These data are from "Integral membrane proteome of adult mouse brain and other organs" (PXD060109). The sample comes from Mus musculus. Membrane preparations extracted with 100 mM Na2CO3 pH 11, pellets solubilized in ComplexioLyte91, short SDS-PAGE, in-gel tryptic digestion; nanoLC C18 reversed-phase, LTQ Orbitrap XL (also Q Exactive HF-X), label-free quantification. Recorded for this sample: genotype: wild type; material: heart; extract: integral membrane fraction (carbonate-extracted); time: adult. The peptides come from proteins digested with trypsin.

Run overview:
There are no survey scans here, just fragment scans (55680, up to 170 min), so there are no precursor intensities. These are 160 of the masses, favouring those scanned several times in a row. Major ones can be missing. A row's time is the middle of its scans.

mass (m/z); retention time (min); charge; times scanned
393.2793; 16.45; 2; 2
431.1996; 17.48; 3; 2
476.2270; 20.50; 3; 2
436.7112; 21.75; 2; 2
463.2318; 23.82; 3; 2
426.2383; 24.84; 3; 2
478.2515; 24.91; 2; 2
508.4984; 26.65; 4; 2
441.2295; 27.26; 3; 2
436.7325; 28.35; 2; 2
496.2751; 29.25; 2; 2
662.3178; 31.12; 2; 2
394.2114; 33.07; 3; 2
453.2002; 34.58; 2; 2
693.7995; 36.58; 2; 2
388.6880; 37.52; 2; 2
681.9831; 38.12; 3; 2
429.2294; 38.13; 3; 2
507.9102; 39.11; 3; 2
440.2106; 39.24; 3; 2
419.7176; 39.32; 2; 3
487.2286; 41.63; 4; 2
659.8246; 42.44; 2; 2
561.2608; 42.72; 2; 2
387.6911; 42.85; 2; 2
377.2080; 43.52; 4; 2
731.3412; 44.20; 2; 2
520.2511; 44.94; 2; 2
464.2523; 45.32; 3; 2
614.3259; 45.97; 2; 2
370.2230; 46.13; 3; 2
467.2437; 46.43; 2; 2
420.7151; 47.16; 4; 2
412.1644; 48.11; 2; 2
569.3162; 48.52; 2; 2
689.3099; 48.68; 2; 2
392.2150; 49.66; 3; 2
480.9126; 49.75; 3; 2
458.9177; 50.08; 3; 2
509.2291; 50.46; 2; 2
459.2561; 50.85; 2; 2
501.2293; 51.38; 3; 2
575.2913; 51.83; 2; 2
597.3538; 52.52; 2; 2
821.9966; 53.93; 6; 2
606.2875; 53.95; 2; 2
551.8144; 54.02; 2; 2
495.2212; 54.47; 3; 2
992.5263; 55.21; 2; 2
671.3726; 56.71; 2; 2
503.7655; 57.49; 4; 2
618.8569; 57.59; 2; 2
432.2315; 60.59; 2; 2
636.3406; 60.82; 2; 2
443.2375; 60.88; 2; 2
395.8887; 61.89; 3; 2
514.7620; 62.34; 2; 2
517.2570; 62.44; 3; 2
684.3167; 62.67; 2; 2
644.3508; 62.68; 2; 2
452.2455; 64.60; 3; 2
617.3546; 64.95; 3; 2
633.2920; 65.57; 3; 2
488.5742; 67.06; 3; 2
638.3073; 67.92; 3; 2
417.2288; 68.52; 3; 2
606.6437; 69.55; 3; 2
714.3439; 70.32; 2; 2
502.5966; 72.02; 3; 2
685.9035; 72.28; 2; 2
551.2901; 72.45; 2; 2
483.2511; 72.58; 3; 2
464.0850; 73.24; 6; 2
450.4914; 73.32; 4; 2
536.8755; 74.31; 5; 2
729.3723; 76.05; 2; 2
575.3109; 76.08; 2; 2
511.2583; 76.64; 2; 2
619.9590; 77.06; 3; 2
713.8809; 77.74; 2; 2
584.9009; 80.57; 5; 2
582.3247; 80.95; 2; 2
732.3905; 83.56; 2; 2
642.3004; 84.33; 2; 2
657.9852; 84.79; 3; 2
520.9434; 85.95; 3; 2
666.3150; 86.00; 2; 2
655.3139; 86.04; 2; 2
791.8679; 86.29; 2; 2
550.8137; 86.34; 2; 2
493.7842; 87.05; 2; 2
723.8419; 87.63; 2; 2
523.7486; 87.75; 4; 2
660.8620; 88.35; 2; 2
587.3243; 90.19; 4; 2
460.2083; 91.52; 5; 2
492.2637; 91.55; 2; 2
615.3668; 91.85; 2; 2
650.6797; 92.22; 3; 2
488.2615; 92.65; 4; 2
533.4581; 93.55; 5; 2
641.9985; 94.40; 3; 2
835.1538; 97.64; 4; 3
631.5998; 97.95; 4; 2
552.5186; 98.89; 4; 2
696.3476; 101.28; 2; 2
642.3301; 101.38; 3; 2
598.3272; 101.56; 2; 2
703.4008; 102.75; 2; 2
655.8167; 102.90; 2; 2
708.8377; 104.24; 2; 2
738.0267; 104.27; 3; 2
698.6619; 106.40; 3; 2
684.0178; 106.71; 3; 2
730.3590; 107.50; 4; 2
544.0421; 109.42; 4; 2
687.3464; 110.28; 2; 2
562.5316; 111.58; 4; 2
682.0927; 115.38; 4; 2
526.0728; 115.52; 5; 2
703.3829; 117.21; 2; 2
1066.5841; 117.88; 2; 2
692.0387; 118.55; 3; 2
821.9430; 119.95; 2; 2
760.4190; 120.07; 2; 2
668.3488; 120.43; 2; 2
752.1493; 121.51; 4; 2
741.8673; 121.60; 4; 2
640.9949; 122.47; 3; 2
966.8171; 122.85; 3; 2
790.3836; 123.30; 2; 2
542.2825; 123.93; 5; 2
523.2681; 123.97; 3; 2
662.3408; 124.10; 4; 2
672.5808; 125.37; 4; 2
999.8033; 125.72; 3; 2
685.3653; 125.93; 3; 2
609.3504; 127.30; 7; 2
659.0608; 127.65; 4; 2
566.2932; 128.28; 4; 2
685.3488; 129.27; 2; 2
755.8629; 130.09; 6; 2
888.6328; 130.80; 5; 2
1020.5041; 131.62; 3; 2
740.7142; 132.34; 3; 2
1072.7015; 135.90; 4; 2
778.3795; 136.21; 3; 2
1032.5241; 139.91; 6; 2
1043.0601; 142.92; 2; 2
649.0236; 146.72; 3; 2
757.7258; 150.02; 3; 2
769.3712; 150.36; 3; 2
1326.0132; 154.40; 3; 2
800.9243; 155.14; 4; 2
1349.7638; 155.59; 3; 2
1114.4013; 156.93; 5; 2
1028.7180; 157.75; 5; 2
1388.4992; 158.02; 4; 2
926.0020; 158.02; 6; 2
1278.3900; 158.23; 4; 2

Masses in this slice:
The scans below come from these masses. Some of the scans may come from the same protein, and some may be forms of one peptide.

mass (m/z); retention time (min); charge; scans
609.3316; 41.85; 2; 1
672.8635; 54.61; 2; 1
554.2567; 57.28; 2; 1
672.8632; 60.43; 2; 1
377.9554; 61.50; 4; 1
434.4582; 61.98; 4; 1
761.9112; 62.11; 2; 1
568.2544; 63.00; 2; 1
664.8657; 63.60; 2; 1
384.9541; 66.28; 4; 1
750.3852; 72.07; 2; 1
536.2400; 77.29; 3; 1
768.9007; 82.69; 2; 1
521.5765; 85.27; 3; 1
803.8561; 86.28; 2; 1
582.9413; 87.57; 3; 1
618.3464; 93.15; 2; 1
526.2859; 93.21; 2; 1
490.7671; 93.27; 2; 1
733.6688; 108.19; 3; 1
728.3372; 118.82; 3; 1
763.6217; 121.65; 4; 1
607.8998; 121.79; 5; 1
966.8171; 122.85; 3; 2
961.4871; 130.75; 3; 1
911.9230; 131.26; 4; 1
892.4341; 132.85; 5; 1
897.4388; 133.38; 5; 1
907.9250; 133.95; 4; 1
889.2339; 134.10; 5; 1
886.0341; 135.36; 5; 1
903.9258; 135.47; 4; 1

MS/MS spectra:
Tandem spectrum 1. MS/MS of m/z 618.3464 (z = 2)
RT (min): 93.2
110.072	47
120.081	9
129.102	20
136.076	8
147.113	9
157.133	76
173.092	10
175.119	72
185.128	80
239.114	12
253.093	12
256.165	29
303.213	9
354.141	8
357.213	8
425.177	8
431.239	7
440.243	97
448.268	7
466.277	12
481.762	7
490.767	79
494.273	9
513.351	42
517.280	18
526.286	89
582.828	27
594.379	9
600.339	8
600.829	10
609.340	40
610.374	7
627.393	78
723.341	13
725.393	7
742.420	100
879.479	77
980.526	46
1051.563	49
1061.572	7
Matched peaks: {"immonium H": 110.072, "a2": 157.133, "int AT": 173.092, "y1": 175.119, "b2": 185.128, "int TH": 239.114, "int HD": 253.093, "b3": 256.165, "y2": 303.213, "int THD": 354.141, "b4": 357.213, "int ATHD": 425.177, "y7-H2O++": 431.239, "y7++": 440.243, "a5": 466.277, "y8-H2O++": 481.762, "y8++": 490.767, "b5": 494.273, "y4": 513.351, "y9-H2O++": 517.280, "y9++": 526.286, "y10++": 582.828, "parent-H2O++": 609.340, "y5": 627.393, "b7": 723.341, "y6-NH3": 725.393, "y6": 742.420, "y7": 879.479, "y8": 980.526, "y9": 1051.563, "b10": 1061.572}
Putative peptide: ALATHDNPLKR 99%

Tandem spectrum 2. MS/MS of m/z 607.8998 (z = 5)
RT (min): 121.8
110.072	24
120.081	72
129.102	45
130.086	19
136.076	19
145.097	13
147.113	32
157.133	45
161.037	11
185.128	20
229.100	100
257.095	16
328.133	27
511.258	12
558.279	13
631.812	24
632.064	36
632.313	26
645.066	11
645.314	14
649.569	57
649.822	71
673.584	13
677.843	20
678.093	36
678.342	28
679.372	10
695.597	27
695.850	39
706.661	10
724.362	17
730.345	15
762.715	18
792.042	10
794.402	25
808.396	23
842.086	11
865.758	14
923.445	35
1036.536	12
Matched peaks: {"immonium H": 110.072, "immonium F": 120.081, "y1-H2O": 129.102, "y1-NH3": 130.086, "y1": 147.113, "int LA-CO": 157.133, "int LA": 185.128, "a2": 229.100, "b2": 257.095, "b3": 328.133, "y6": 679.372, "y18+++": 724.362, "y19+++": 762.715, "y7": 794.402, "y20+++": 808.396, "y21+++": 842.086, "y22+++": 865.758, "y8": 923.445, "y9": 1036.536}
Putative peptide: C[+39.9949]LALATHDNPLKREEMHLEDSANFIK 40%

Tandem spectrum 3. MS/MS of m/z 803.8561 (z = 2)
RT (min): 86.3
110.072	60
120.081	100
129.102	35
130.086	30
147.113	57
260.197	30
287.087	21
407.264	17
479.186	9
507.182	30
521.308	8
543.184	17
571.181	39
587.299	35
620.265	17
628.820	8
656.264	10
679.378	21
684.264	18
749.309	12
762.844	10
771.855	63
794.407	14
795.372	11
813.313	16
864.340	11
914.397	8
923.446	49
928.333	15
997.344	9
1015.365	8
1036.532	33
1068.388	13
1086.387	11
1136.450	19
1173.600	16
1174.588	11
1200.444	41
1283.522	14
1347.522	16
Matched peaks: {"immonium H": 110.072, "immonium F": 120.081, "y1-H2O": 129.102, "y1-NH3": 130.086, "y1": 147.113, "y2": 260.197, "b2": 287.087, "y3": 407.264, "b4-CH4SO": 507.182, "y4": 521.308, "a4": 543.184, "b4": 571.181, "y10++": 587.299, "b5-CH4SO": 620.265, "y6": 679.378, "b5": 684.264, "b6-CH4SO": 749.309, "parent-CH4SO++": 771.855, "y7": 794.407, "b6": 813.313, "b7-CH4SO": 864.340, "y8": 923.446, "b7": 928.333, "b8-H2O": 997.344, "b8": 1015.365, "y9": 1036.532, "b9-H2O": 1068.388, "b10-CH4SO": 1136.450, "y10": 1173.600, "b10": 1200.444, "b11-CH4SO": 1283.522, "b11": 1347.522}
Putative peptide: [+27.9949]-EEM[+15.9949]HLEDSANFIK 85%

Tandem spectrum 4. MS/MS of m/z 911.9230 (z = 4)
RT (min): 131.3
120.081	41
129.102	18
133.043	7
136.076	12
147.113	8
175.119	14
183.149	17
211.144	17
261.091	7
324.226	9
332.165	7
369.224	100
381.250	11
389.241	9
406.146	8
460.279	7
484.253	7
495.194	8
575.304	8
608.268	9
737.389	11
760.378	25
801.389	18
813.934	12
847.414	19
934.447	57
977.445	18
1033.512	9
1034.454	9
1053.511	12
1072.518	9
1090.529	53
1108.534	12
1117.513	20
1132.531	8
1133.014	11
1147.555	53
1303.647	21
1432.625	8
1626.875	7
Matched peaks: {"immonium F": 120.081, "immonium C(cam)": 133.043, "immonium Y": 136.076, "y1": 175.119, "y3": 369.224, "y4": 484.253, "y7": 801.389, "b16++": 977.445, "b17++": 1034.454, "y10-CH4SO": 1053.511, "y10": 1117.513, "b19-H2O++": 1132.531, "b19-NH3++": 1133.014, "b12": 1432.625}
Putative peptide: EEM[+15.9949]HLEDSANFIKYETNLTFVGC[+57.0215]VGM[+15.9949]LDPPR 90%
Looks chimeric with: EMYALTQGTIPIIGVGGVSSGQDALEK/3 at m/z 912.14, with y1 147.113, b2 261.091, y3 389.241, y4 460.279, b4 495.194, y5 575.304, y8 847.414, y9 934.447, y10 1033.512, b10 1108.534, y12 1147.555, y14 1303.647, y17 1626.875

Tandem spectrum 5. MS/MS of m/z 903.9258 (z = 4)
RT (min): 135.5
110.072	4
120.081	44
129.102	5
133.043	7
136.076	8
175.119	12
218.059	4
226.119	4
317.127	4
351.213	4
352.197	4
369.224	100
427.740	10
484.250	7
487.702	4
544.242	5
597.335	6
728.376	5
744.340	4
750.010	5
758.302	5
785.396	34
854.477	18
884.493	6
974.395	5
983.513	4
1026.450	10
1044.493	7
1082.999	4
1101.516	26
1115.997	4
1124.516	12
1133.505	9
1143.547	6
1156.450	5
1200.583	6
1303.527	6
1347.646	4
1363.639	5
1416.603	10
Relative to scan 4, this peptide measures about 31.99 Da lighter. The peaks in common include scan 4's y1, y3 and y4.
Matched peaks: {"immonium H": 110.072, "immonium F": 120.081, "immonium C(cam)": 133.043, "immonium Y": 136.076, "y1": 175.119, "int GC[+57.0215]": 218.059, "int VGC[+57.0215]": 317.127, "y3-H2O": 351.213, "y3-NH3": 352.197, "y3": 369.224, "y4": 484.250, "y5": 597.335, "y6": 728.376, "y7": 785.396, "b17++": 1026.450, "y9": 1044.493, "b18++": 1082.999, "y10": 1101.516, "b19-H2O++": 1124.516, "b19++": 1133.505, "b10": 1156.450, "y11": 1200.583, "b11": 1303.527, "y12": 1347.646, "b12": 1416.603}
Putative peptide: EEMHLEDSANFIKYETNLTFVGC[+57.0215]VGMLDPPR 99%

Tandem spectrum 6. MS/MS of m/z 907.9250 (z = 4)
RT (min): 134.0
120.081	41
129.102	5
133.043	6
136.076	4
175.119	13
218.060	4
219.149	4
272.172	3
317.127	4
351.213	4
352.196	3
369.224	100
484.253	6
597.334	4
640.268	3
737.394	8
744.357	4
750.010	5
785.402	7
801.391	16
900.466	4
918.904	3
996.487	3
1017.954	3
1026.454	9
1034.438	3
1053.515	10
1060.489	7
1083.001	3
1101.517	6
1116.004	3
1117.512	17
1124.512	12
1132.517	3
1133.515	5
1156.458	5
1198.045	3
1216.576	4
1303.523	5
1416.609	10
Against scan 4, this peptide measures about 15.99 Da lighter. Recurring here: scan 4's y1, y3, y4, y7 and y10. Moved by the same mass, divided by the ion's charge: scan 4's b12 to 1416.609, b17++ to 1026.454.
Matched peaks: {"immonium F": 120.081, "immonium C(cam)": 133.043, "immonium Y": 136.076, "y1": 175.119, "int GC[+57.0215]": 218.060, "y2": 272.172, "int VGC[+57.0215]": 317.127, "y3-H2O": 351.213, "y3-NH3": 352.196, "y3": 369.224, "y4": 484.253, "y5": 597.334, "b5": 640.268, "y7-CH4SO": 737.394, "y7": 801.391, "y8": 900.466, "b15++": 918.904, "y9-CH4SO": 996.487, "b17++": 1026.454, "y10-CH4SO": 1053.515, "y9": 1060.489, "b18++": 1083.001, "y10": 1117.512, "b19-H2O++": 1124.512, "b19++": 1133.515, "b10": 1156.458, "b20-H2O++": 1198.045, "y11": 1216.576, "b11": 1303.523, "b12": 1416.609}
Putative peptide: EEMHLEDSANFIKYETNLTFVGC[+57.0215]VGM[+15.9949]LDPPR 99%

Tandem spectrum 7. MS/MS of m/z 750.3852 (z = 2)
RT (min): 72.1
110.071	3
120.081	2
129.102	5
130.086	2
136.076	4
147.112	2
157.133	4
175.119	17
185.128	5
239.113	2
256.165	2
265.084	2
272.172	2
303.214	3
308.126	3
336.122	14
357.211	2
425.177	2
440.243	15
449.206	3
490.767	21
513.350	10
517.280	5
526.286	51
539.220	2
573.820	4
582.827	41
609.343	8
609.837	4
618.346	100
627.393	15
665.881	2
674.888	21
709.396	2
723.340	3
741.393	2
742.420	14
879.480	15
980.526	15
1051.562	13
Compared with scan 1, the neutral mass is about 264.08 Da heavier. Shared peaks include that scan's y6, y7, y7++, y8, y8++, y9, y9++ and y10++. Shifted by that mass: scan 1's b2 to 449.206 (b4 here).
Matched peaks: {"immonium H": 110.071, "int LA-CO": 157.133, "y1": 175.119, "int LA": 185.128, "int TH": 239.113, "int ALA": 256.165, "b2": 265.084, "y2": 303.214, "a3": 308.126, "b3": 336.122, "int ALAT": 357.211, "int ATHD": 425.177, "y7++": 440.243, "b4": 449.206, "y8++": 490.767, "y4": 513.350, "y9-H2O++": 517.280, "y9++": 526.286, "y10-H2O++": 573.820, "y10++": 582.827, "y11-H2O++": 609.343, "y11-NH3++": 609.837, "y11++": 618.346, "y5": 627.393, "y12-H2O++": 665.881, "y12++": 674.888, "y6": 742.420, "y7": 879.480, "y8": 980.526, "y9": 1051.562}
Putative peptide: C[+47.9847]LALATHDNPLKR 90%

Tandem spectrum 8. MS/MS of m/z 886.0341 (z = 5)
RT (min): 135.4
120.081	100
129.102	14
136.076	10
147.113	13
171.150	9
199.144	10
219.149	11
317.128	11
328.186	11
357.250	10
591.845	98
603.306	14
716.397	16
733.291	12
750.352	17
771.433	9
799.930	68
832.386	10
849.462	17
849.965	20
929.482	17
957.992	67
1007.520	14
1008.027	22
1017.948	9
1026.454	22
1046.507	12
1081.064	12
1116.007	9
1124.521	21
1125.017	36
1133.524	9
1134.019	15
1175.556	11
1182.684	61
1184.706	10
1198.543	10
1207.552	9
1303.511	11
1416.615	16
Relative to scan 5, the neutral mass is about 813.46 Da heavier. Recurring here: that scan's b11, b12, b17++ and b19++. Shifted by that mass: scan 5's y3 to 1182.684 (y11 here).
Matched peaks: {"immonium F": 120.081, "y1-H2O": 129.102, "immonium Y": 136.076, "y1": 147.113, "int VGC[+57.0215]": 317.128, "y11++": 591.845, "y14++": 771.433, "y15++": 799.930, "y16++": 849.462, "y16++ M+1": 849.965, "y17++": 929.482, "y18++": 957.992, "y19++": 1007.520, "y19++ M+1": 1008.027, "b17-NH3++": 1017.948, "b17++": 1026.454, "y20++": 1081.064, "b19-H2O++": 1124.521, "b19-NH3++": 1125.017, "b19++": 1133.524, "b19++ M+1": 1134.019, "y11": 1182.684, "b20-NH3++": 1198.543, "b11": 1303.511, "b12": 1416.615}
Putative peptide: EEMHLEDSANFIKYETNLTFVGC[+57.0215]VGMLDPPRIEVASSVK 90%

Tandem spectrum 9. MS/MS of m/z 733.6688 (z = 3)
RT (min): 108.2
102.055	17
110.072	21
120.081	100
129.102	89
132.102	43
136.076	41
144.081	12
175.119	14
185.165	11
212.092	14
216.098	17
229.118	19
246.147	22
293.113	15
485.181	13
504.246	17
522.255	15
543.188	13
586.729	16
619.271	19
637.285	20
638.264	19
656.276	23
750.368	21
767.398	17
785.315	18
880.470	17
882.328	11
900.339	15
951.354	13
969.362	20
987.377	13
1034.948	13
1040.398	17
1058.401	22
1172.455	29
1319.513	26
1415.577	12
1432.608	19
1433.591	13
Matched peaks: {"a1": 102.055, "immonium H": 110.072, "immonium F": 120.081, "y1": 132.102, "immonium Y": 136.076, "int TN": 216.098, "y2-NH3": 229.118, "y2": 246.147, "int YE": 293.113, "b8-H2O++": 485.181, "int KYET": 522.255, "b4": 543.188, "b10++": 586.729, "b5-H2O": 638.264, "b5": 656.276, "y6-NH3": 750.368, "y6": 767.398, "b6": 785.315, "y7": 880.470, "b7-H2O": 882.328, "b7": 900.339, "b8-H2O": 969.362, "b8": 987.377, "b9-H2O": 1040.398, "b9": 1058.401, "b10": 1172.455, "b11": 1319.513, "b12-NH3": 1415.577, "b12": 1432.608}
Putative peptide: EEM[+15.9949]HLEDSANFIKYETNL 95% or EEMH[+15.9949]LEDSANFIKYETNL 5%
Too few site-determining ions to place the modification firmly.

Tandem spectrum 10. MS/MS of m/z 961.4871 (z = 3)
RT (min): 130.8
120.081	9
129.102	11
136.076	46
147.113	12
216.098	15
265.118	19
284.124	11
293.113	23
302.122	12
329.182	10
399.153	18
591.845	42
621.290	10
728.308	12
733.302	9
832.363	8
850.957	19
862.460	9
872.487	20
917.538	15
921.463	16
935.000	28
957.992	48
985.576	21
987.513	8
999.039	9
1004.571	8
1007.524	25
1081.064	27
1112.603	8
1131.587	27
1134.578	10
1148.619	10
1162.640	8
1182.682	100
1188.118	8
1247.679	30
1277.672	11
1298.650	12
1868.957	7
Compared with scan 8, the neutral mass is about 1543.69 Da lighter. Shared peaks include that scan's y1, y11, y11++, y18++, y19++ and y20++.
Matched peaks: {"immonium F": 120.081, "y1-H2O": 129.102, "immonium Y": 136.076, "y1": 147.113, "int TN": 216.098, "a2": 265.118, "b2": 293.113, "int TNL": 329.182, "y11++": 591.845, "b5": 621.290, "y18++": 957.992, "y19++": 1007.524, "y20++": 1081.064, "y21++": 1131.587, "y11": 1182.682, "y22++": 1188.118}
Putative peptide: YETNLTFVGC[+57.0215]VGMLDPPRIEVASSVK 90%

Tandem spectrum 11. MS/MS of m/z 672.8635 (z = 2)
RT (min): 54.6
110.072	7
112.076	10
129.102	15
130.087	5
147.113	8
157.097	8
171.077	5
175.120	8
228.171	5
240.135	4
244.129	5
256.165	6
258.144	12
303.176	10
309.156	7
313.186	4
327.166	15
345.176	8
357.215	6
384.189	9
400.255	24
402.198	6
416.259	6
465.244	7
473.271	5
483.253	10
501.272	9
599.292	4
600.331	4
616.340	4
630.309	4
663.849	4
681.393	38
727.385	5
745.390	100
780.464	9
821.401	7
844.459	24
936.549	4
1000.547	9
Matched peaks: {"a2": 129.102, "y1-NH3": 130.087, "y1": 147.113, "b2": 157.097, "y2-H2O": 228.171, "int TK[+27.9949]-H2O": 240.135, "b3": 244.129, "int K[+27.9949]V": 256.165, "int TK[+27.9949]": 258.144, "b4-H2O": 327.166, "b4": 345.176, "int TK[+27.9949]V": 357.215, "y4": 400.255, "int GSTK[+27.9949]": 402.198, "a5": 473.271, "b5-H2O": 483.253, "b5": 501.272, "b6": 600.331, "y7-CH4SO": 681.393, "y7-H2O": 727.385, "y7": 745.390, "y8-CH4SO": 780.464, "y8": 844.459, "y9-CH4SO": 936.549, "y9": 1000.547}
Putative peptide: VGSTK[+27.9949]VPM[+15.9949]TPGVK 80% or VGSTK[+27.9949]VP[+15.9949]MTPGVK 10%
Too few site-determining ions to place the modification firmly.

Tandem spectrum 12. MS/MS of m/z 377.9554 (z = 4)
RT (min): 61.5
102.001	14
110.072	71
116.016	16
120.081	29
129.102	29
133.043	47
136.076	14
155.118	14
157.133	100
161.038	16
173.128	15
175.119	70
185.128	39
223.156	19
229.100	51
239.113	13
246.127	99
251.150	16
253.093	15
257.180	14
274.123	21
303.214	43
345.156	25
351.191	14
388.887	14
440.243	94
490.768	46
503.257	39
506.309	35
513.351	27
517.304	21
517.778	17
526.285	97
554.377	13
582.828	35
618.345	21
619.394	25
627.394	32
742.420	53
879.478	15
Against scan 7, the neutral mass is about 9.04 Da heavier. Recurring here: that scan's y5, y6, y7, y7++, y8++, y9++, y10++ and y11++. Moved by the same mass: scan 7's b2 to 274.123, b3 to 345.156.
Matched peaks: {"immonium H": 110.072, "a1": 133.043, "int LA-CO": 157.133, "y1": 175.119, "int LA": 185.128, "int TH": 239.113, "a2": 246.127, "int HD": 253.093, "y4++": 257.180, "b2": 274.123, "y2": 303.214, "b3": 345.156, "y9+++": 351.191, "y10+++": 388.887, "y7++": 440.243, "y8++": 490.768, "y4": 513.351, "y9-NH3++": 517.778, "y9++": 526.285, "y10++": 582.828, "y11++": 618.345, "y5": 627.394, "y6": 742.420, "y7": 879.478}
Putative peptide: C[+57.0215]LALATHDNPLKR 99%

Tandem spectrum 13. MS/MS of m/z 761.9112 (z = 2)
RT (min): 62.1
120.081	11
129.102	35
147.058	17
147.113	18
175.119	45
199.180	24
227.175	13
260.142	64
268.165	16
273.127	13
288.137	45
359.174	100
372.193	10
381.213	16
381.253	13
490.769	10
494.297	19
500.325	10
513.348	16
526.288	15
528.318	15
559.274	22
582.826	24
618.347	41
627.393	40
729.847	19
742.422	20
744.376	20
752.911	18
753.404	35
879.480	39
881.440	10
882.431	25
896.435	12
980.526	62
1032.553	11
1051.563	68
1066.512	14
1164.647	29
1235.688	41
Against scan 12, the neutral mass is about 14.02 Da heavier. Recurring here: scan 12's y4, y5, y6, y7, y8++, y9++, y10++ and y11++. Shifted by that mass: scan 12's b2 to 288.137, b3 to 359.174.
Matched peaks: {"a1": 147.058, "y1": 175.119, "a2": 260.142, "b2": 288.137, "b3": 359.174, "y8++": 490.769, "y4": 513.348, "y9++": 526.288, "y10++": 582.826, "y11++": 618.347, "y5": 627.393, "y6": 742.422, "parent-H2O++": 752.911, "parent-NH3++": 753.404, "y7": 879.480, "b8": 896.435, "y8": 980.526, "y9": 1051.563, "y10": 1164.647, "y11": 1235.688}
Putative peptide: C[+71.0371]LALATHDNPLKR 75%

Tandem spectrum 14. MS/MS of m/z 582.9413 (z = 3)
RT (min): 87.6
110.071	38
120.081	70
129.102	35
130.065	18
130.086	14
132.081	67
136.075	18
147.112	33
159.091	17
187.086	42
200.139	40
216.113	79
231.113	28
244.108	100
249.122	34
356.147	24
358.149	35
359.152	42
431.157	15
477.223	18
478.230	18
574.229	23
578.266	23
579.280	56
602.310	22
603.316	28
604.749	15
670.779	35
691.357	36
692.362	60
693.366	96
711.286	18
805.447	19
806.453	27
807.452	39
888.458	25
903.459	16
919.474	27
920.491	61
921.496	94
Matched peaks: none
Putative peptide: no peptide assigned

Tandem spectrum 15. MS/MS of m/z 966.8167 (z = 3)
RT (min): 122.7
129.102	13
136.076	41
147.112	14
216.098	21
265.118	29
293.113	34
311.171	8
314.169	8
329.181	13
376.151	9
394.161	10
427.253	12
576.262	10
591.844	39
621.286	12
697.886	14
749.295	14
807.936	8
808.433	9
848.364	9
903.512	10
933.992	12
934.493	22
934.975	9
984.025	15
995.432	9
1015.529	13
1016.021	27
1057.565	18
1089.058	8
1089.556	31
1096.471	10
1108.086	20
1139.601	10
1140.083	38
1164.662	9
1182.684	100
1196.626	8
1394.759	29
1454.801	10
Relative to scan 10, this peptide measures about 15.99 Da heavier. Recurring here: scan 10's b2, b5, y1, y11 and y11++. Shifted by that mass, divided by the ion's charge: that scan's y19++ to 1015.529, y20++ to 1089.058.
Matched peaks: {"y1-H2O": 129.102, "immonium Y": 136.076, "y1": 147.112, "int TN": 216.098, "a2": 265.118, "b2": 293.113, "int TNL-H2O": 311.171, "int TNL": 329.181, "b3-H2O": 376.151, "b3": 394.161, "y11++": 591.844, "b5": 621.286, "y15++": 807.936, "y15++ M+1": 808.433, "y19++": 1015.529, "y19++ M+1": 1016.021, "y20++": 1089.058, "y11-H2O": 1164.662, "y11": 1182.684}
Putative peptide: YETNLTFVGC[+57.0215]VGM[+15.9949]LDPPRIEVASSVK 90%

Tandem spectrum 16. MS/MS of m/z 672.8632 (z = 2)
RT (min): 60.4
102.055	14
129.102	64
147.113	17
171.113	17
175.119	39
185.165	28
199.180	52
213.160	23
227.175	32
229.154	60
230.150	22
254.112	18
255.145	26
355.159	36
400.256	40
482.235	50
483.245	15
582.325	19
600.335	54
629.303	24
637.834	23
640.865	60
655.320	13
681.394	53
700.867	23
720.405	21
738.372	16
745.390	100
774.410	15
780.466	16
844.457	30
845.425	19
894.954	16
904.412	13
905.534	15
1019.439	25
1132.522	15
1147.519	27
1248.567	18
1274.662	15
Matched peaks: {"y1-H2O": 129.102, "y1": 147.113, "y2-NH3": 229.154, "b3-H2O": 254.112, "b4-H2O": 355.159, "y4": 400.256, "b6-H2O": 582.325, "b6": 600.335, "parent-CH4SO++": 640.865, "y7-CH4SO": 681.394, "y7": 745.390, "y8-CH4SO": 780.466, "y8": 844.457}
Putative peptide: [+27.9949]-VGSTKVPM[+15.9949]TPGVK 30% or VGS[+27.9949]TKVPM[+15.9949]TPGVK 5%
Too few site-determining ions to place the modification firmly.

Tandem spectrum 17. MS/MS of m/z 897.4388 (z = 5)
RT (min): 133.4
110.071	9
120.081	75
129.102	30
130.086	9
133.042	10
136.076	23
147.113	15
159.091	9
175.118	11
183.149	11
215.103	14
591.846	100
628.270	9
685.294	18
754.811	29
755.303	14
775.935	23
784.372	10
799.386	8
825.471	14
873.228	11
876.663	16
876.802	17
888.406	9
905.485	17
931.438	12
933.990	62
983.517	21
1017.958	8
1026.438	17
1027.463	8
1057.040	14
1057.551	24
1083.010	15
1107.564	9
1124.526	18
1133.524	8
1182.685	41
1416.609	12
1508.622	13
Matched peaks: {"immonium H": 110.071, "immonium F": 120.081, "y1-H2O": 129.102, "y1-NH3": 130.086, "immonium C(cam)": 133.042, "immonium Y": 136.076, "y1": 147.113, "y11++": 591.846, "b19++": 1133.524, "y11": 1182.685, "b12": 1416.609}
Putative peptide: EEMHLEDSANFIKYETNLTFVGC[+57.0215]VGM[+57.0215]LDPPRIEVASSVK 15% or EEMHLEDSANFIKYETNLTFVGC[+57.0215]VGMLD[+57.0215]PPRIEVASSVK 10% or EEMHLEDSANFIK[+57.0215]YETNLTFVGC[+57.0215]VGMLDPPRIEVASSVK 5%
Too few site-determining ions to place the modification firmly.

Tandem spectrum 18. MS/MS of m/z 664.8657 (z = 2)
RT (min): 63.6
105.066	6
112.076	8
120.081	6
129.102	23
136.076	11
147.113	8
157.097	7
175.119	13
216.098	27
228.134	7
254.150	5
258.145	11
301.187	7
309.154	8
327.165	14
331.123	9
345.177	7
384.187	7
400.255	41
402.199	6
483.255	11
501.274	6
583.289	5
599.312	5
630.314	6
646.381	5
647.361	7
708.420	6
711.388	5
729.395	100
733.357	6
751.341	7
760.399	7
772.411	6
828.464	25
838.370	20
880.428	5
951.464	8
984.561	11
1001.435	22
Matched peaks: {"a2": 129.102, "y1": 147.113, "b2": 157.097, "int PGV": 254.150, "int TK[+27.9949]": 258.145, "b4-H2O": 327.165, "b4": 345.177, "y4": 400.255, "int GSTK[+27.9949]": 402.199, "b5-H2O": 483.255, "int PMTPGV": 583.289, "y7-H2O": 711.388, "y7": 729.395, "y8": 828.464, "y9": 984.561}
Putative peptide: VGSTK[+27.9949]VPMTPGVK 90%

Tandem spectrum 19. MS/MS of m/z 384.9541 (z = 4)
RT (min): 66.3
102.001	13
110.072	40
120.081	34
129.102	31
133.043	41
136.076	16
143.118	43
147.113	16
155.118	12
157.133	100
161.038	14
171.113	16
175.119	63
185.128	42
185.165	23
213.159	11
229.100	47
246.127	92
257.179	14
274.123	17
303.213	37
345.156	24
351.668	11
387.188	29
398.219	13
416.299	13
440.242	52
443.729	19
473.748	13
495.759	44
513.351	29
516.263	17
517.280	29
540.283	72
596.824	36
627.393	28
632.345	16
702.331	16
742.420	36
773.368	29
Relative to scan 12, the neutral mass is about 27.99 Da heavier. The peaks in common include that scan's b3, y1, y2, y4, y4++, y5, y6 and y7++. Moved by the same mass, divided by the ion's charge: scan 12's y9++ to 540.283, y10++ to 596.824, y10+++ to 398.219, y11++ to 632.345.
Matched peaks: {"immonium H": 110.072, "a1": 133.043, "int LA-CO": 157.133, "y1": 175.119, "int LA": 185.128, "a2": 246.127, "y4++": 257.179, "b2": 274.123, "y2": 303.213, "b3": 345.156, "y10+++": 398.219, "y3": 416.299, "y7++": 440.242, "y8-H2O++": 495.759, "y4": 513.351, "y9++": 540.283, "y10++": 596.824, "y5": 627.393, "y11++": 632.345, "y6": 742.420}
Putative peptide: C[+57.0215]LALAT[+27.9949]HDNPLKR 90%

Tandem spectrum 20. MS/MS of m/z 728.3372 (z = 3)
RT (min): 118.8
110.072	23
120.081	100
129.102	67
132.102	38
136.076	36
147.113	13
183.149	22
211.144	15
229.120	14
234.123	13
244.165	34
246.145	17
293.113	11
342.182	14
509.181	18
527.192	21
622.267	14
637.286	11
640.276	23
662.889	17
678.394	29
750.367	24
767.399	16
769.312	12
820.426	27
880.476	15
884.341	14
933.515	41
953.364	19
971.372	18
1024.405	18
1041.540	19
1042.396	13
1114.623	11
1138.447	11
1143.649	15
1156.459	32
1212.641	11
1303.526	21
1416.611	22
Compared with scan 9, this peptide measures about 15.99 Da lighter. The peaks in common include that scan's y1, y2, y6 and y7. Moved by the same mass: scan 9's b4 to 527.192, b5 to 640.276, b6 to 769.312, b7 to 884.341, b8 to 971.372.
Matched peaks: {"immonium H": 110.072, "immonium F": 120.081, "y1": 132.102, "immonium Y": 136.076, "y2-NH3": 229.120, "y2": 246.145, "int YE": 293.113, "b4-H2O": 509.181, "b4": 527.192, "b5-H2O": 622.267, "b5": 640.276, "y6-NH3": 750.367, "y6": 767.399, "b6": 769.312, "y7": 880.476, "b7": 884.341, "b8-H2O": 953.364, "b8": 971.372, "b9-H2O": 1024.405, "b10-H2O": 1138.447, "b10": 1156.459, "y10": 1212.641, "b11": 1303.526, "b12": 1416.611}
Putative peptide: EEMHLEDSANFIKYETNL 99%

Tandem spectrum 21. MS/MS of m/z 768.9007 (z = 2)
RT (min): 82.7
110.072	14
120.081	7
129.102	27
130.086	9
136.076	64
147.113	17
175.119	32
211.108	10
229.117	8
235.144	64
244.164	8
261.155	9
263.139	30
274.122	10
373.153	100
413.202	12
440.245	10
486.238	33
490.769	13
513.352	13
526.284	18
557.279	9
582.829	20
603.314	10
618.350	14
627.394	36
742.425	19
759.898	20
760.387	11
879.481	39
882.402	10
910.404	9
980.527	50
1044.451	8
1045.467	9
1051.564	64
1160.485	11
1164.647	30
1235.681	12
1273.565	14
The same neutral mass as scan 19, at another charge, but 16 min later. A modification may sit on another residue here, which would move the fragments between the two sites. Shared peaks include scan 19's y1, y4, y5, y6 and y7++.
Matched peaks: {"immonium H": 110.072, "y1": 175.119, "a2": 274.122, "b3": 373.153, "y7++": 440.245, "b4": 486.238, "y8++": 490.769, "y4": 513.352, "y9++": 526.284, "b5": 557.279, "y10++": 582.829, "y11++": 618.350, "y5": 627.394, "y6": 742.425, "parent-H2O++": 759.898, "parent-NH3++": 760.387, "y7": 879.481, "b8": 910.404, "y8": 980.527, "y9": 1051.564, "y10": 1164.647, "y11": 1235.681}
Putative peptide: [+27.9949]-C[+57.0215]LALATHDNPLKR 85%

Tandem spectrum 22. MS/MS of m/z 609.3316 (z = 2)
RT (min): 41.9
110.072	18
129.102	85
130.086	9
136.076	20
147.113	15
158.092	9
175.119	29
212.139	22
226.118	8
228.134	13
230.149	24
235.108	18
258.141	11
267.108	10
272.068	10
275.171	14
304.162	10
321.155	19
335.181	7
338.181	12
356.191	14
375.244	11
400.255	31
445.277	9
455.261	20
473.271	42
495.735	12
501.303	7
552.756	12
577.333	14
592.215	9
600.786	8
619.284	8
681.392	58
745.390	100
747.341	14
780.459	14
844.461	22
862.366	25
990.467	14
Matched peaks: {"y1-H2O": 129.102, "y1-NH3": 130.086, "y1": 147.113, "b4-H2O": 356.191, "y4": 400.255, "a5": 445.277, "b5-H2O": 455.261, "b5": 473.271, "y5": 501.303, "parent-CH4SO++": 577.333, "y7-CH4SO": 681.392, "y7": 745.390, "y8-CH4SO": 780.459, "y8": 844.461}
Putative peptide: GSTKVPM[+15.9949]TPGVK 85% or GSTKVP[+15.9949]MTPGVK 5%
Too few site-determining ions to place the modification firmly.

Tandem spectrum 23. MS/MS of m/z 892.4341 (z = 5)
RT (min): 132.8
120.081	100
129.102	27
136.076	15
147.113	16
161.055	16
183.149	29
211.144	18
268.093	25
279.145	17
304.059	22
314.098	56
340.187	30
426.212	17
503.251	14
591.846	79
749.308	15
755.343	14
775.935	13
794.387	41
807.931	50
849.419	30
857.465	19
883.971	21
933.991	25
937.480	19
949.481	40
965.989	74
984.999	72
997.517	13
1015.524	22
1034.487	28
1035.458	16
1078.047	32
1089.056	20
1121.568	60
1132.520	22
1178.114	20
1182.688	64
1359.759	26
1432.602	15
Compared with scan 8, this peptide measures about 32.00 Da heavier. Shared peaks include that scan's y1, y11 and y11++.
Matched peaks: {"immonium F": 120.081, "y1-H2O": 129.102, "immonium Y": 136.076, "y1": 147.113, "y11++": 591.846, "y15-CH4SO++": 775.935, "y15++": 807.931, "y16++": 857.465, "y18-CH4SO++": 933.991, "y17++": 937.480, "y18++": 965.989, "y19++": 1015.524, "y20++": 1089.056, "b19-H2O++": 1132.520, "y11": 1182.688, "b12": 1432.602}
Putative peptide: EEM[+15.9949]HLEDSANFIKYETNLTFVGC[+57.0215]VGM[+15.9949]LDPPRIEVASSVK 60%

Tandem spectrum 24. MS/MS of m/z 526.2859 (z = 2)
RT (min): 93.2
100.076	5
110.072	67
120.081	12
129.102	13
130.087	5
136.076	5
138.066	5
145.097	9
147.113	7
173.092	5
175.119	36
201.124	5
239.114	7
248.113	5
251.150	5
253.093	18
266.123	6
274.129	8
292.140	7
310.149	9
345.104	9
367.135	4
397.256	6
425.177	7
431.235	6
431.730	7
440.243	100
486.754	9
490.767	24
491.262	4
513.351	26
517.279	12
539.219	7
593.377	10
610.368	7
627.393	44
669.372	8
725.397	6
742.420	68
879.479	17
Relative to scan 1, this peptide measures about 184.12 Da lighter. The peaks in common include that scan's y1, y4, y5, y6, y7, y7++ and y8++. Moved by the same mass: that scan's b4 to 173.092 (b2 here), b5 to 310.149 (b3 here), b7 to 539.219 (b5 here).
Matched peaks: {"immonium H": 110.072, "a2": 145.097, "b2": 173.092, "y1": 175.119, "int TH": 239.114, "int HD": 253.093, "b3-H2O": 292.140, "b3": 310.149, "int HDN": 367.135, "b4": 425.177, "y7-H2O++": 431.235, "y7-NH3++": 431.730, "y7++": 440.243, "y8++": 490.767, "y4": 513.351, "parent-H2O++": 517.279, "b5": 539.219, "y5-NH3": 610.368, "y5": 627.393, "y6-NH3": 725.397, "y6": 742.420, "y7": 879.479}
Putative peptide: ATHDNPLKR 99%

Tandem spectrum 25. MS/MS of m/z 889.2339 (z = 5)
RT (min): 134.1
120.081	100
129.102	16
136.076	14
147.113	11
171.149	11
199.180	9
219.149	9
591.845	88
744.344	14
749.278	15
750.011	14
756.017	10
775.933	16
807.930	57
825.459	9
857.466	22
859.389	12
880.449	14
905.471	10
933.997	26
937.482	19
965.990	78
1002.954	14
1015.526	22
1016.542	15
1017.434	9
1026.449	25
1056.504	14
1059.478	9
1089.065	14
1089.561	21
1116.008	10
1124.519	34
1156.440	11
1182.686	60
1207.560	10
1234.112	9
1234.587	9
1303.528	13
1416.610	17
Against scan 8, this peptide measures about 16.00 Da heavier. The peaks in common include scan 8's b11, b12, b17++, y1, y11 and y11++. Moved by the same mass, divided by the ion's charge: scan 8's y15++ to 807.930, y16++ to 857.466, y17++ to 937.482, y18++ to 965.990, y19++ to 1015.526.
Matched peaks: {"immonium F": 120.081, "y1-H2O": 129.102, "immonium Y": 136.076, "y1": 147.113, "y11++": 591.845, "b19+++": 756.017, "y15-CH4SO++": 775.933, "y15++": 807.930, "y16++": 857.466, "y18-CH4SO++": 933.997, "y17++": 937.482, "y18++": 965.990, "y19++": 1015.526, "b17++": 1026.449, "y20++": 1089.065, "y20++ M+1": 1089.561, "b19-H2O++": 1124.519, "y11": 1182.686, "b11": 1303.528, "b12": 1416.610}
Putative peptide: EEMHLEDSANFIKYETNLTFVGC[+57.0215]VGM[+15.9949]LDPPRIEVASSVK 90%

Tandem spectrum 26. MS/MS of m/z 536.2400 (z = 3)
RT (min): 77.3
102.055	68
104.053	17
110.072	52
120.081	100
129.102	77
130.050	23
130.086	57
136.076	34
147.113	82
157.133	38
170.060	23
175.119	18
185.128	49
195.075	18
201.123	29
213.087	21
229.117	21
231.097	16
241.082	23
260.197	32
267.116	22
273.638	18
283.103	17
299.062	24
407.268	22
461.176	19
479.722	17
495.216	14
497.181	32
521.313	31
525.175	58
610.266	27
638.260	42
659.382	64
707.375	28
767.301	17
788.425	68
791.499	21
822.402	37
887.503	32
The same neutral mass as scan 3, at another charge, but 9 min earlier. A modification may sit on another residue here, which would move the fragments between the two sites. Shared peaks include that scan's y1, y2, y3 and y4.
Matched peaks: {"a1": 102.055, "immonium M": 104.053, "immonium H": 110.072, "immonium F": 120.081, "y1-H2O": 129.102, "y1-NH3": 130.086, "y1": 147.113, "a2": 231.097, "b2-H2O": 241.082, "y2": 260.197, "y3": 407.268, "y4": 521.313, "b4-H2O": 525.175, "b5-H2O": 638.260, "y6": 707.375, "b6-H2O": 767.301, "y7": 822.402}
Putative peptide: EEM[+15.9949]HLEDS[+27.9949]ANFIK 80% or EEMH[+15.9949]LEDS[+27.9949]ANFIK 5%
Too few site-determining ions to place the modification firmly.

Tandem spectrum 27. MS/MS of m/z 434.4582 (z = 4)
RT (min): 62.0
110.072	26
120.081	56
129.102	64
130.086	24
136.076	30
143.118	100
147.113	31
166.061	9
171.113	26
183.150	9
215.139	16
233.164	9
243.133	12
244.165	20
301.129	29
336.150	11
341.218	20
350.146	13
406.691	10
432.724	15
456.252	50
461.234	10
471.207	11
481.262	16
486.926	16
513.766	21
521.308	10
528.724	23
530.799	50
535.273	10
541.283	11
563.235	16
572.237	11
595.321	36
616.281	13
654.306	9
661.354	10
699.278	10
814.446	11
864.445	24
Compared with scan 3, the neutral mass is about 128.11 Da heavier. Shared peaks include that scan's y1 and y4. Shifted by that mass: scan 3's b4 to 699.278 (b5 here).
Matched peaks: {"immonium H": 110.072, "immonium F": 120.081, "y1-H2O": 129.102, "y1-NH3": 130.086, "y1": 147.113, "b5++": 350.146, "b6++": 406.691, "b7++": 471.207, "y4": 521.308, "b8++": 528.724, "b9-H2O++": 563.235, "b9++": 572.237, "y6-H2O": 661.354, "b5": 699.278}
Putative peptide: REEM[+15.9949]HLEDSANFIK 99%

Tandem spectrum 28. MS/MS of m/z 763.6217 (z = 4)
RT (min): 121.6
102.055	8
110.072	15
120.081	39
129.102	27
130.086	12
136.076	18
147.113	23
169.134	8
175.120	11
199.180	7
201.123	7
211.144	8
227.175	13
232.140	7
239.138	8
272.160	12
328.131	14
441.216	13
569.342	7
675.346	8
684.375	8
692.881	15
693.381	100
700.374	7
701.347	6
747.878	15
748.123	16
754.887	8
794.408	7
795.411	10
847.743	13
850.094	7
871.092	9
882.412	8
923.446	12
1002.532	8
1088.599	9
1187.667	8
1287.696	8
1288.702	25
Matched peaks: {"immonium E": 102.055, "immonium H": 110.072, "immonium F": 120.081, "y1-H2O": 129.102, "y1-NH3": 130.086, "y1": 147.113, "b3": 328.131, "b4": 441.216, "y7": 794.408, "y22+++": 871.092, "b23+++": 882.412, "y8": 923.446}
Putative peptide: C[+39.9949]LALATHDNPLKREEM[+15.9949]HLEDSANFIK 30%

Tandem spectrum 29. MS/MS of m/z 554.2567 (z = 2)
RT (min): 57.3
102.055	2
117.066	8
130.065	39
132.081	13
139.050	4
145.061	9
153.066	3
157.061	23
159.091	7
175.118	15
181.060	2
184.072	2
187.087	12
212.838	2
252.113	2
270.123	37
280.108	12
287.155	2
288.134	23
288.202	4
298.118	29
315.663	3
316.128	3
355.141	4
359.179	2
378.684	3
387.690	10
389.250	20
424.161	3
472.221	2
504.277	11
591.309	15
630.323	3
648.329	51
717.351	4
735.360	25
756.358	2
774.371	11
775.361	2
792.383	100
Matched peaks: {"a1": 102.055, "int GS-CO": 117.066, "int GS": 145.061, "immonium W": 159.091, "y1": 175.118, "y5-H2O++": 287.155, "a2": 288.134, "y2": 288.202, "b2-H2O": 298.118, "y6-H2O++": 315.663, "b2": 316.128, "b3-H2O": 355.141, "y7-H2O++": 359.179, "y8-H2O++": 387.690, "y3": 389.250, "y4": 504.277, "y5": 591.309, "y6-H2O": 630.323, "y6": 648.329, "y7-H2O": 717.351, "y7": 735.360, "y8-H2O": 774.371, "y8-NH3": 775.361, "y8": 792.383}
Putative peptide: EWGSGSDTLR 99%

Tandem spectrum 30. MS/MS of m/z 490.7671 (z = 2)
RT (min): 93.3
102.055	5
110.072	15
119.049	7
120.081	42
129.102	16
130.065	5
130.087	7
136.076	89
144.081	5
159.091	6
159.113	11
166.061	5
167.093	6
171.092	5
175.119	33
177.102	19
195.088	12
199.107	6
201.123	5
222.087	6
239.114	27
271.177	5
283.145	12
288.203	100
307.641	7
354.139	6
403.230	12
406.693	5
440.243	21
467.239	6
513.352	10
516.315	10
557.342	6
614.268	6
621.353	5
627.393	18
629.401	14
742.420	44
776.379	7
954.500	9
Compared with scan 24, the neutral mass is about 71.04 Da lighter. Shared peaks include scan 24's y1, y4, y5, y6 and y7++. Moved by the same mass: scan 24's b3 to 239.114 (b2 here), b4 to 354.139 (b3 here).
Matched peaks: {"immonium H": 110.072, "y1": 175.119, "b2": 239.114, "b3": 354.139, "y7++": 440.243, "y4": 513.352, "y5": 627.393, "y6": 742.420}
Putative peptide: THDNPLKR 99%

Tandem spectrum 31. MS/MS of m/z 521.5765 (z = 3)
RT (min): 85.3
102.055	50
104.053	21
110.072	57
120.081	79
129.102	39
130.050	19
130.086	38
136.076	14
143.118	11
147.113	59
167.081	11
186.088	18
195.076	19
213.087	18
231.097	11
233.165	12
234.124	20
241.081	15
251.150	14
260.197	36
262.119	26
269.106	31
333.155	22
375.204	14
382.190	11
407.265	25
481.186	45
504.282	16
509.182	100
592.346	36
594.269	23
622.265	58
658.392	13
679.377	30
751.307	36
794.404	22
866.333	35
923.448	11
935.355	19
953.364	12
Compared with scan 20, the neutral mass is about 620.28 Da lighter. Moved by the same mass: scan 20's y6 to 147.113 (y1 here), y7 to 260.197 (y2 here), y10 to 592.346 (y5 here).
Matched peaks: {"a1": 102.055, "immonium M": 104.053, "immonium H": 110.072, "immonium F": 120.081, "y1-H2O": 129.102, "y1-NH3": 130.086, "y1": 147.113, "int AN": 186.088, "a2": 231.097, "int NF-CO": 234.124, "b2-H2O": 241.081, "int HL": 251.150, "y2": 260.197, "int NF": 262.119, "int MH": 269.106, "int ANF": 333.155, "int NFI": 375.204, "int MHL": 382.190, "y3": 407.265, "y4-NH3": 504.282, "b4-H2O": 509.182, "y5": 592.346, "b5-H2O": 622.265, "y6": 679.377, "b6-H2O": 751.307, "y7": 794.404, "b7-H2O": 866.333, "y8": 923.448, "b8-H2O": 953.364}
Putative peptide: EEMHLEDSANFIK 99%

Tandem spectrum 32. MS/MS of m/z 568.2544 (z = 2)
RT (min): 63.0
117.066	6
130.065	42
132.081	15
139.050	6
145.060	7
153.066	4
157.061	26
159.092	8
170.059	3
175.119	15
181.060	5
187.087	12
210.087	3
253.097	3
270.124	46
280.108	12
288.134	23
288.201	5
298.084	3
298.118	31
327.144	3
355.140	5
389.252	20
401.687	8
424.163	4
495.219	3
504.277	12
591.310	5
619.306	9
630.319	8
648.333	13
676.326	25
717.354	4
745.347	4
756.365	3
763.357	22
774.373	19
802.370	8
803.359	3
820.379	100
Compared with scan 29, this peptide measures about 28.00 Da heavier. Shared peaks include that scan's y1, y2, y3, y4, y5 and y6. Moved by the same mass: that scan's y7 to 763.357, y8 to 820.379.
Matched peaks: {"int GS-CO": 117.066, "int GS": 145.060, "immonium W": 159.092, "y1": 175.119, "a2": 288.134, "y2": 288.201, "b2-H2O": 298.118, "b3-H2O": 355.140, "y3": 389.252, "y8-H2O++": 401.687, "y9-NH3++": 495.219, "y4": 504.277, "y5": 591.310, "y6-H2O": 630.319, "y6": 648.333, "y7-H2O": 745.347, "y7": 763.357, "y8-H2O": 802.370, "y8-NH3": 803.359, "y8": 820.379}
Putative peptide: EWGS[+27.9949]GSDTLR 70% or EWGSGS[+27.9949]DTLR 20%
Too few site-determining ions to place the modification firmly.

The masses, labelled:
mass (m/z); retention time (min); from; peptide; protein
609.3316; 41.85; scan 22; GSTKVPM[+15.9949]TPGVK (site uncertain); Atp2a2
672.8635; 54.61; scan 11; VGSTK[+27.9949]VPM[+15.9949]TPGVK (site uncertain); Atp2a2
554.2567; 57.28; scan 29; EWGSGSDTLR; Atp2a2
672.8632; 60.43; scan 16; [+27.9949]-VGSTKVPM[+15.9949]TPGVK (only a guess); Atp2a2, if the peptide is right
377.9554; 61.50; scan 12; C[+57.0215]LALATHDNPLKR; Atp2a2
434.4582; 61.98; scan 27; REEM[+15.9949]HLEDSANFIK; Atp2a2
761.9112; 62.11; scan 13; C[+71.0371]LALATHDNPLKR (uncertain); Atp2a2, if the peptide is right
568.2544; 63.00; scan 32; EWGS[+27.9949]GSDTLR (site uncertain); Atp2a2
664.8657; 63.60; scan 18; VGSTK[+27.9949]VPMTPGVK; Atp2a2
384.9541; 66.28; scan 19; C[+57.0215]LALAT[+27.9949]HDNPLKR; Atp2a2
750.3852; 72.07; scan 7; C[+47.9847]LALATHDNPLKR; Atp2a2
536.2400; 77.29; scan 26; EEM[+15.9949]HLEDS[+27.9949]ANFIK (site uncertain); Atp2a2
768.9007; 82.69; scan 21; [+27.9949]-C[+57.0215]LALATHDNPLKR; Atp2a2
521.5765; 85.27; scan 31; EEMHLEDSANFIK; Atp2a2
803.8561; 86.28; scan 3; [+27.9949]-EEM[+15.9949]HLEDSANFIK; Atp2a2
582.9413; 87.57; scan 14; unassigned; -
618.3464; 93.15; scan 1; ALATHDNPLKR; Atp2a2
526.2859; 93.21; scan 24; ATHDNPLKR; Atp2a2
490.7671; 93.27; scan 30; THDNPLKR; Atp2a2
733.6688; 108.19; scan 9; EEM[+15.9949]HLEDSANFIKYETNL (site uncertain); Atp2a2
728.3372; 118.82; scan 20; EEMHLEDSANFIKYETNL; Atp2a2
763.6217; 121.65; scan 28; C[+39.9949]LALATHDNPLKREEM[+15.9949]HLEDSANFIK (only a guess); Atp2a2, if the peptide is right
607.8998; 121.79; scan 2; C[+39.9949]LALATHDNPLKREEMHLEDSANFIK (only a guess); Atp2a2, if the peptide is right
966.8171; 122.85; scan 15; YETNLTFVGC[+57.0215]VGM[+15.9949]LDPPRIEVASSVK; Atp2a2
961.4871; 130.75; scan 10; YETNLTFVGC[+57.0215]VGMLDPPRIEVASSVK; Atp2a2
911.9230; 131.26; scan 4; EEM[+15.9949]HLEDSANFIKYETNLTFVGC[+57.0215]VGM[+15.9949]LDPPR; Atp2a2
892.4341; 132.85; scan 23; EEM[+15.9949]HLEDSANFIKYETNLTFVGC[+57.0215]VGM[+15.9949]LDPPRIEVASSVK (uncertain); Atp2a2, if the peptide is right
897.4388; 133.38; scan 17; EEMHLEDSANFIKYETNLTFVGC[+57.0215]VGM[+57.0215]LDPPRIEVASSVK (only a guess); Atp2a2, if the peptide is right
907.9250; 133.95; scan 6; EEMHLEDSANFIKYETNLTFVGC[+57.0215]VGM[+15.9949]LDPPR; Atp2a2
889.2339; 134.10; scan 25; EEMHLEDSANFIKYETNLTFVGC[+57.0215]VGM[+15.9949]LDPPRIEVASSVK; Atp2a2
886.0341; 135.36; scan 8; EEMHLEDSANFIKYETNLTFVGC[+57.0215]VGMLDPPRIEVASSVK; Atp2a2
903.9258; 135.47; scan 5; EEMHLEDSANFIKYETNLTFVGC[+57.0215]VGMLDPPR; Atp2a2

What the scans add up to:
- Scans 1, 3, 4, 5, 6, 7, 8, 9, 10, 11, 12, 15, 18, 19, 20, 21, 22, 24, 25, 26, 27, 29, 30, 31 and 32: 13 peptides of Sarcoplasmic/endoplasmic reticulum calcium ATPase 2 (Atp2a2, O55143). These scans cover residues 529-541 and 550-611 of its 1044 residues. Scans 2, 13, 16, 17, 23 and 28 may belong here too.